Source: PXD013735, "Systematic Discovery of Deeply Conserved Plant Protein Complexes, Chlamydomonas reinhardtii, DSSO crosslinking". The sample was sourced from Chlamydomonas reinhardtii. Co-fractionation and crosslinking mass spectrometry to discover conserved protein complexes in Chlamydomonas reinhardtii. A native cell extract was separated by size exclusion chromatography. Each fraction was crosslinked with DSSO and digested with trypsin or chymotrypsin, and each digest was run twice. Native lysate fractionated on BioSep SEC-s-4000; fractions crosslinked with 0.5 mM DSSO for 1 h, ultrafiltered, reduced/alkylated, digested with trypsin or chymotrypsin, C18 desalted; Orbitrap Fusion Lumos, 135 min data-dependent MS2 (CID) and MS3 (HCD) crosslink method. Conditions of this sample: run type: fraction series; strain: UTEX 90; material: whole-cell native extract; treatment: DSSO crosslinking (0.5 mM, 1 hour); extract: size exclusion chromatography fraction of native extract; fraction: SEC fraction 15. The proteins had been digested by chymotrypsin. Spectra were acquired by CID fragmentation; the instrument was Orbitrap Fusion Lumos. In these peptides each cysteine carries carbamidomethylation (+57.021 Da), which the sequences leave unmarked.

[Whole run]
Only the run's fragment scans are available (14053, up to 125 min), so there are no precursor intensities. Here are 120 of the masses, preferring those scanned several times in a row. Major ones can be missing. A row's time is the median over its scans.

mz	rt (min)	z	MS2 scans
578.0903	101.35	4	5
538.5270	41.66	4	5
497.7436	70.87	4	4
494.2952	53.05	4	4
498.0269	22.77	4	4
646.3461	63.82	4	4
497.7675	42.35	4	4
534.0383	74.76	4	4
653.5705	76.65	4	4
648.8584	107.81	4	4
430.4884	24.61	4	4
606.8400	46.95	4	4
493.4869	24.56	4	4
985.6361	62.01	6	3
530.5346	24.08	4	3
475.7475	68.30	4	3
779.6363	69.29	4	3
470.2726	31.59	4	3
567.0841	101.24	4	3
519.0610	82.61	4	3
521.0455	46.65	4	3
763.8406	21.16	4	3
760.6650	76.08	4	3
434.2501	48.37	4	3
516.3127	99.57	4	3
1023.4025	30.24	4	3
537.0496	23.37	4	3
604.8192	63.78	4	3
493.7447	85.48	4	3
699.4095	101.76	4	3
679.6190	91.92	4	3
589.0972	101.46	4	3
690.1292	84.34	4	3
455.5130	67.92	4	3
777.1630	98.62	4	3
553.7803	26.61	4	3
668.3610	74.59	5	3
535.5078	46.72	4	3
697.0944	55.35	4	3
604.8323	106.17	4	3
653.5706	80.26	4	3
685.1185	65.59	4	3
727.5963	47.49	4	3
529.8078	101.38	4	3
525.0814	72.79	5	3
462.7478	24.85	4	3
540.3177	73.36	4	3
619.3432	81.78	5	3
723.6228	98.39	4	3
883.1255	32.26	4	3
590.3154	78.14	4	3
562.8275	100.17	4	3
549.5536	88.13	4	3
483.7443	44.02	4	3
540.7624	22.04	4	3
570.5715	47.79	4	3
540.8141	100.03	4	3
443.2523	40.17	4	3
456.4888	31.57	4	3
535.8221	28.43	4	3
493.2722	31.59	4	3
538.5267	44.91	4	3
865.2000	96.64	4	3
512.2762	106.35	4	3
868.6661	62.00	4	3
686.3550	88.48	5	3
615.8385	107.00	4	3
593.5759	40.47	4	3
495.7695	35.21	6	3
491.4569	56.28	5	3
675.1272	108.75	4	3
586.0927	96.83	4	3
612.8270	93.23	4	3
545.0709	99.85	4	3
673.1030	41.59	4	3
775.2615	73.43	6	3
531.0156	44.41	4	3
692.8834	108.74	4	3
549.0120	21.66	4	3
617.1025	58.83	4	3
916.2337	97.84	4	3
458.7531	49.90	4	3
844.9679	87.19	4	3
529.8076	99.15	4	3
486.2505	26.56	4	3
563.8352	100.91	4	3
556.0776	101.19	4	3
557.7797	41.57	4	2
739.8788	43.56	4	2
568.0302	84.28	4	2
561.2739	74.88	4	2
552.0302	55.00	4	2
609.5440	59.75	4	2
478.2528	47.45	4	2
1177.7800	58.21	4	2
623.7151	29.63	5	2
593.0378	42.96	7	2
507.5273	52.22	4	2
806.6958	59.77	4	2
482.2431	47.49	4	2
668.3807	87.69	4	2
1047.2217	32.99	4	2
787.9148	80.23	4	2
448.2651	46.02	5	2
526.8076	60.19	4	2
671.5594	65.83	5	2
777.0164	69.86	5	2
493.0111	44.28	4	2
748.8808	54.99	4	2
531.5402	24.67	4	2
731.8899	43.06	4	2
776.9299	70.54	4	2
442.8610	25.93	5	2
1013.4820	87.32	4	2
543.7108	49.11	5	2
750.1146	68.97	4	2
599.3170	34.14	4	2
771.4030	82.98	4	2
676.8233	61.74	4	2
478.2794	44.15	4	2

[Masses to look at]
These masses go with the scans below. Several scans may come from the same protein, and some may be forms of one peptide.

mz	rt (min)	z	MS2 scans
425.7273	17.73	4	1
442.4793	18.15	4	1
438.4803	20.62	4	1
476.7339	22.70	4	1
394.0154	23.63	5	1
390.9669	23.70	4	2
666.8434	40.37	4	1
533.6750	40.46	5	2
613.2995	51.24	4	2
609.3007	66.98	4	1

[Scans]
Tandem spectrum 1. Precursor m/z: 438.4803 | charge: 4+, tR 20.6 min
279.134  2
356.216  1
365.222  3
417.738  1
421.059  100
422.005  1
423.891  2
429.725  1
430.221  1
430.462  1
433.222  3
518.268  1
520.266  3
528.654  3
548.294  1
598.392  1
Fragment assignments: 598.39 = y6-H2O
Best candidate: RMSGGDHLHSGTVVGKL
How sure: about even, 60%
Not ruled out: something else - about even, 40%
From: Ribulose bisphosphate carboxylase large chain (rbcL, P00877), if the peptide is right

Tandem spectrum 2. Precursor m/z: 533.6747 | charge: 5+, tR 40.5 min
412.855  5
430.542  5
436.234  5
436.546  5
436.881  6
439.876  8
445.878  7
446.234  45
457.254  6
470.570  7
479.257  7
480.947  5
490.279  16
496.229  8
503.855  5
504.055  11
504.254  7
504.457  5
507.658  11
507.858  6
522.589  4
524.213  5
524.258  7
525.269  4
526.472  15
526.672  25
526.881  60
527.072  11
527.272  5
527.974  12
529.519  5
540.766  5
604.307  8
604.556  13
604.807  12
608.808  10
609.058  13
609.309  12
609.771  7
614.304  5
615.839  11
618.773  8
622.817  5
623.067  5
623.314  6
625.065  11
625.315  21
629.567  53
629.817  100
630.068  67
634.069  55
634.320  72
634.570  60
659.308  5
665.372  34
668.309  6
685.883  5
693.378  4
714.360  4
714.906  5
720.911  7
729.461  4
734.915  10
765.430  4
Fragment assignments: 615.84 = y11 2+, 665.37 = y12 2+, 714.91 = y13 2+, 765.43 = y14 2+, 496.23 = b9 2+, 618.77 = b12 2+, 412.86 = b12 3+, 668.31 = b13 2+, 445.88 = b13 3+, 609.77 = b12-H2O 2+, 659.31 = b13-H2O 2+
Best candidate: RMSGGDHLHSGTVVGKLEGEREVTL
How sure: about even, 60%
Not ruled out: something else - about even, 40%
From: Ribulose bisphosphate carboxylase large chain (rbcL, P00877), if the peptide is right

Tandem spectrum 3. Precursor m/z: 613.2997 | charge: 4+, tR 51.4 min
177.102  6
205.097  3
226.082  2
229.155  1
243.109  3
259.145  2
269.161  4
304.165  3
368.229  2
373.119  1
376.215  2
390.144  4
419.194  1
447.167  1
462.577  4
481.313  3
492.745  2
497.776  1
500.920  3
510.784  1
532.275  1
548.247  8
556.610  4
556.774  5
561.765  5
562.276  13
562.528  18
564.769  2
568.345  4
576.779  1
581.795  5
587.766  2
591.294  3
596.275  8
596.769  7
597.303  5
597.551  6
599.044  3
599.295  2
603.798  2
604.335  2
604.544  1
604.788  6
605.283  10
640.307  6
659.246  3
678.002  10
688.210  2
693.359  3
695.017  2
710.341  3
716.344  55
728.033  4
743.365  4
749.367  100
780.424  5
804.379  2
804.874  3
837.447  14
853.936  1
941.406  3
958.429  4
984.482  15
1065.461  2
Fragment assignments: 376.22 = y6 2+, 497.78 = y8 2+, 693.36 = y11 2+, 462.58 = y11 3+, 500.92 = y12 3+, 591.29 = y14 3+, 640.31 = y15 3+, 678.00 = y16 3+, 716.34 = y17 3+, 749.37 = y18 3+, 562.28 = y18 4+, 599.04 = y19 4+, 205.10 = b2, 304.17 = b3, 419.19 = b4, 532.28 = b5, 1065.46 = b9, 177.10 = a2, 597.30 = precursor-CH4SO 4+, 562.53 = y18 4+ isotope, 597.55 = precursor-CH4SO 4+ isotope, 599.30 = y19 4+ isotope
Best candidate: GFVDLM[Oxidation]RDDYVEKDRSRGIY
How sure: highly likely, 90%
From: Ribulose bisphosphate carboxylase large chain (rbcL, P00877)

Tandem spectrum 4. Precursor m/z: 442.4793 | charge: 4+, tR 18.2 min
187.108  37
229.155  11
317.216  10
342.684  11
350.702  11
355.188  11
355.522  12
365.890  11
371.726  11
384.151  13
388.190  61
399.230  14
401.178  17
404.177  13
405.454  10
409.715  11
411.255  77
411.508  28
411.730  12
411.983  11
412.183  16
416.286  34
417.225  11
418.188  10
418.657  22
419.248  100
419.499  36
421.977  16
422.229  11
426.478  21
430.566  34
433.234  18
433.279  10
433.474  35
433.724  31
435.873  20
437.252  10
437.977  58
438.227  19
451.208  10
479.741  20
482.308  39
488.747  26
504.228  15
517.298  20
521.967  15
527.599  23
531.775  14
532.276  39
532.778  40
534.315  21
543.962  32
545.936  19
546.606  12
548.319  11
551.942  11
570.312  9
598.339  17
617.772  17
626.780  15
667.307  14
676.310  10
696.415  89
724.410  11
Fragment assignments: 317.22 = y3, 416.29 = y4, 504.23 = b9 2+, 626.78 = b12 2+, 418.19 = b12 3+, 676.31 = b13 2+, 451.21 = b13 3+, 545.94 = b16 3+, 371.73 = y8-H2O 2+, 617.77 = b12-H2O 2+, 667.31 = b13-H2O 2+, 426.48 = precursor-CH4SO 4+, 437.98 = precursor-H2O 4+, 438.23 = precursor-NH3 4+
Best candidate: RM[Oxidation]SGGDHLHSGTVVGKL
How sure: highly likely, 85%
Not ruled out: something else - less likely, 15%
From: Ribulose bisphosphate carboxylase large chain (rbcL, P00877)

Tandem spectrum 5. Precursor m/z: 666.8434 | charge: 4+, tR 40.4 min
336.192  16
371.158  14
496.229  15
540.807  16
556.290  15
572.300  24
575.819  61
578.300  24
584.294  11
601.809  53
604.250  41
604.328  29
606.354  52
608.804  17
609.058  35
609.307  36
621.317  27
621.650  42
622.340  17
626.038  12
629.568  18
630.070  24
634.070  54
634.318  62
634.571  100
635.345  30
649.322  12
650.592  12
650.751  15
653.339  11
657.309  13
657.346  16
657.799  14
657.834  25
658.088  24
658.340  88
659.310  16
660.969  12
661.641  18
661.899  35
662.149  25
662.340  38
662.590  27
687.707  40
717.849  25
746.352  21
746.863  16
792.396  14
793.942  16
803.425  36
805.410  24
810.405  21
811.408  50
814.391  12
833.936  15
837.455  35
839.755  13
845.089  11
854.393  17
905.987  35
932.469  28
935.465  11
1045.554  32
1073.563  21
Fragment assignments: 803.43 = y7, 932.47 = y8, 1045.55 = y9, 793.94 = y15 2+, 837.46 = y16 2+, 905.99 = y17 2+, 604.33 = y17 3+, 687.71 = y19 3+, 604.25 = b6, 371.16 = b7 2+, 854.39 = b8, 496.23 = b9 2+, 717.85 = b14 2+, 746.35 = b15 2+, 810.41 = b16 2+, 578.30 = b17 3+, 621.32 = b18 3+, 811.41 = b23 3+, 845.09 = b24 3+, 659.31 = b13-H2O 2+, 662.34 = precursor-H2O 4+, 662.59 = precursor-NH3 4+, 621.65 = b18 3+ isotope
Best candidate: RMSGGDHLHSGTVVGKLEGEREVTL
How sure: almost certain, 99%
From: Ribulose bisphosphate carboxylase large chain (rbcL, P00877)

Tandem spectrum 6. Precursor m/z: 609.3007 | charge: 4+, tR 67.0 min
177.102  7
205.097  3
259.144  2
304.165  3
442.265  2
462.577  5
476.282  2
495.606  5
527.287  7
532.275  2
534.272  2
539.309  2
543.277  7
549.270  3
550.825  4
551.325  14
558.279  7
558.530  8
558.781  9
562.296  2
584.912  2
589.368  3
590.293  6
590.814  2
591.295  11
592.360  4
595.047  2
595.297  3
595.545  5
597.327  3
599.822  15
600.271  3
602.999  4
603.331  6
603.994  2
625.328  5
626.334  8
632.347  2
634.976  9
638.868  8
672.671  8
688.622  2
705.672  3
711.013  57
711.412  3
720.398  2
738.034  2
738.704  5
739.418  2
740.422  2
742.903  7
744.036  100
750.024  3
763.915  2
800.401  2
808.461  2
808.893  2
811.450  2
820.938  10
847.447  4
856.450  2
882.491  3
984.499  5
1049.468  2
Compared with scan 3, the neutral mass is about 16.00 Da lighter. The peaks in common include that scan's b2, b3, b5, y11 3+ and y14 3+. Shifted by that mass, divided by the ion's charge: that scan's b9 to 1049.47, y15 3+ to 634.98, y16 3+ to 672.67, y17 3+ to 711.01, y18 3+ to 744.04.
Fragment assignments: 562.30 = y9 2+, 462.58 = y11 3+, 591.30 = y14 3+, 634.98 = y15 3+, 672.67 = y16 3+, 711.01 = y17 3+, 744.04 = y18 3+, 558.28 = y18 4+, 595.05 = y19 4+, 205.10 = b2, 304.17 = b3, 532.28 = b5, 1049.47 = b9, 177.10 = a2, 558.53 = y18 4+ isotope, 558.78 = y18 4+ 2nd isotope, 595.30 = y19 4+ isotope, 595.55 = y19 4+ 2nd isotope
Best candidate: GFVDLMRDDYVEKDRSRGIY
How sure: highly likely, 90%
From: Ribulose bisphosphate carboxylase large chain (rbcL, P00877)

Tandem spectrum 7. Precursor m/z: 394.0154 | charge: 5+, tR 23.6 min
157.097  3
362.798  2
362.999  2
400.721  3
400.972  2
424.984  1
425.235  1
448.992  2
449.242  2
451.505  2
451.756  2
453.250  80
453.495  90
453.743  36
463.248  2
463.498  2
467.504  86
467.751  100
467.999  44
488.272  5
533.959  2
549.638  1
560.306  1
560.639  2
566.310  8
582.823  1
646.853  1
Fragment assignments: 582.82 = y9 2+, 646.85 = y10 2+, 488.27 = y12 3+, 362.80 = y15 5+, 157.10 = b2, 363.00 = y15 5+ isotope
Best candidate: VGPPH[Oxidation]GIQVERDKLNKY
How sure: less likely, 15%
Not ruled out: VGP[Oxidation]PHGIQVERDKLNKY - less likely, 10%; VGPP[Oxidation]HGIQVERDKLNKY - less likely, 10%; something else - more likely than not, 65%
From: Ribulose bisphosphate carboxylase large chain (rbcL, P00877), if the peptide is right

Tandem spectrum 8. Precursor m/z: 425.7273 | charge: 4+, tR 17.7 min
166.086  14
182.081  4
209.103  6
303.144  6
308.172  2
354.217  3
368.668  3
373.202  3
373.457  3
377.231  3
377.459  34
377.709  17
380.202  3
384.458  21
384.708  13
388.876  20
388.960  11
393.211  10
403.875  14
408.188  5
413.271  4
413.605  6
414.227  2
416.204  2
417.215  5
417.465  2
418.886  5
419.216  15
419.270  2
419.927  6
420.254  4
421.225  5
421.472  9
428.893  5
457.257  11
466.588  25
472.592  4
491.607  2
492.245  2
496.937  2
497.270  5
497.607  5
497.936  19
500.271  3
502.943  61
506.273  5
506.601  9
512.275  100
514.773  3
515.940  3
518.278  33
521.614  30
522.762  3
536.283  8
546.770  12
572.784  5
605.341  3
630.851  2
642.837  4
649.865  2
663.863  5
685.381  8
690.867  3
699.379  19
Fragment assignments: 166.09 = y1, 303.14 = y2, 388.88 = y9 3+, 497.94 = y12 3+, 521.61 = y13 3+, 209.10 = b2, 308.17 = b3, 536.28 = b5, 642.84 = b11 2+, 428.89 = b11 3+, 699.38 = b12 2+, 466.59 = b12 3+, 512.28 = b13 3+, 690.87 = b12-NH3 2+, 421.23 = precursor-H2O 4+, 421.47 = precursor-NH3 4+
Best candidate: HAVIDRQRNHGIHF
How sure: almost certain, 99%
From: Ribulose bisphosphate carboxylase large chain (rbcL, P00877)

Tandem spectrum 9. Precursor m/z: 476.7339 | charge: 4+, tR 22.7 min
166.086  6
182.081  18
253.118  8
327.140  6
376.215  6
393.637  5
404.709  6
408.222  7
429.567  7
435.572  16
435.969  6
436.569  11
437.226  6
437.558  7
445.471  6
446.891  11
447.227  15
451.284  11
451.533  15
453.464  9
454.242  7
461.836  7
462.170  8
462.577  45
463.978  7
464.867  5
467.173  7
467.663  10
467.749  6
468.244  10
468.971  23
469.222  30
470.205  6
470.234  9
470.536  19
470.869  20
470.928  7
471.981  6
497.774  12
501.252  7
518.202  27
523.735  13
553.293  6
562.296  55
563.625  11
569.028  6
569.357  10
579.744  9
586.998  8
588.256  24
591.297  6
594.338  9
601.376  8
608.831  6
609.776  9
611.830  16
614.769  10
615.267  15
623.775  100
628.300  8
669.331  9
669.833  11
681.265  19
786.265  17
Fragment assignments: 182.08 = y1, 376.22 = y6 2+, 497.77 = y8 2+, 562.30 = y9 2+, 611.83 = y10 2+, 408.22 = y10 3+, 462.58 = y11 3+, 591.30 = y14 3+, 518.20 = b4, 681.27 = b5, 553.29 = y9-H2O 2+, 471.98 = precursor-H2O 4+
Best candidate: MRDDYVEKDRSRGIY at M+1
How sure: almost certain, 99%
From: Ribulose bisphosphate carboxylase large chain (rbcL, P00877)

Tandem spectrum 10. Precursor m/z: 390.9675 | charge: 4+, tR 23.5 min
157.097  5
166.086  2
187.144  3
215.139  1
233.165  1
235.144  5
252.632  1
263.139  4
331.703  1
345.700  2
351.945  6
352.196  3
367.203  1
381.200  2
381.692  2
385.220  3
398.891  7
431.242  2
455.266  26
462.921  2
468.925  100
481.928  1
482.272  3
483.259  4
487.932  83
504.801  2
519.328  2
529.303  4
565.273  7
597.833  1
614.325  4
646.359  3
Fragment assignments: 529.30 = y9 2+, 597.83 = y10 2+, 398.89 = y10 3+, 646.36 = y11 2+, 431.24 = y11 3+, 468.93 = y12 3+, 351.95 = y12 4+, 487.93 = y13 3+, 157.10 = b2, 252.63 = b5 2+, 385.22 = int VER, 352.20 = y12 4+ isotope
Best candidate: VGP[Oxidation]PHGIQVERDKL
How sure: less likely, 35%
Not ruled out: VGPP[Oxidation]HGIQVERDKL - less likely, 5%; something else - about even, 60%
From: Ribulose bisphosphate carboxylase large chain (rbcL, P00877), if the peptide is right

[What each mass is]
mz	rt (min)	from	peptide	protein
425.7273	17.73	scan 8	HAVIDRQRNHGIHF	rbcL
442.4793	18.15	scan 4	RM[Oxidation]SGGDHLHSGTVVGKL	rbcL
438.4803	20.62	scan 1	RMSGGDHLHSGTVVGKL (uncertain)	rbcL, if the peptide is right
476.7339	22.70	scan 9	MRDDYVEKDRSRGIY at M+1	rbcL
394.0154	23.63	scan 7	VGPPH[Oxidation]GIQVERDKLNKY (only a guess)	rbcL, if the peptide is right
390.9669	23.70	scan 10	VGP[Oxidation]PHGIQVERDKL (only a guess)	rbcL, if the peptide is right
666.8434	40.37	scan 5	RMSGGDHLHSGTVVGKLEGEREVTL	rbcL
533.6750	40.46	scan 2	RMSGGDHLHSGTVVGKLEGEREVTL (uncertain)	rbcL, if the peptide is right
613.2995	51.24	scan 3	GFVDLM[Oxidation]RDDYVEKDRSRGIY	rbcL
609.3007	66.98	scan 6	GFVDLMRDDYVEKDRSRGIY	rbcL

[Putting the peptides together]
- Scans 3, 4, 5, 6, 8 and 9: 5 peptides of Ribulose bisphosphate carboxylase large chain (rbcL, P00877). These scans cover residues 298-311 and 319-363 of its 475 residues. Scans 1, 2, 7 and 10 may belong here too.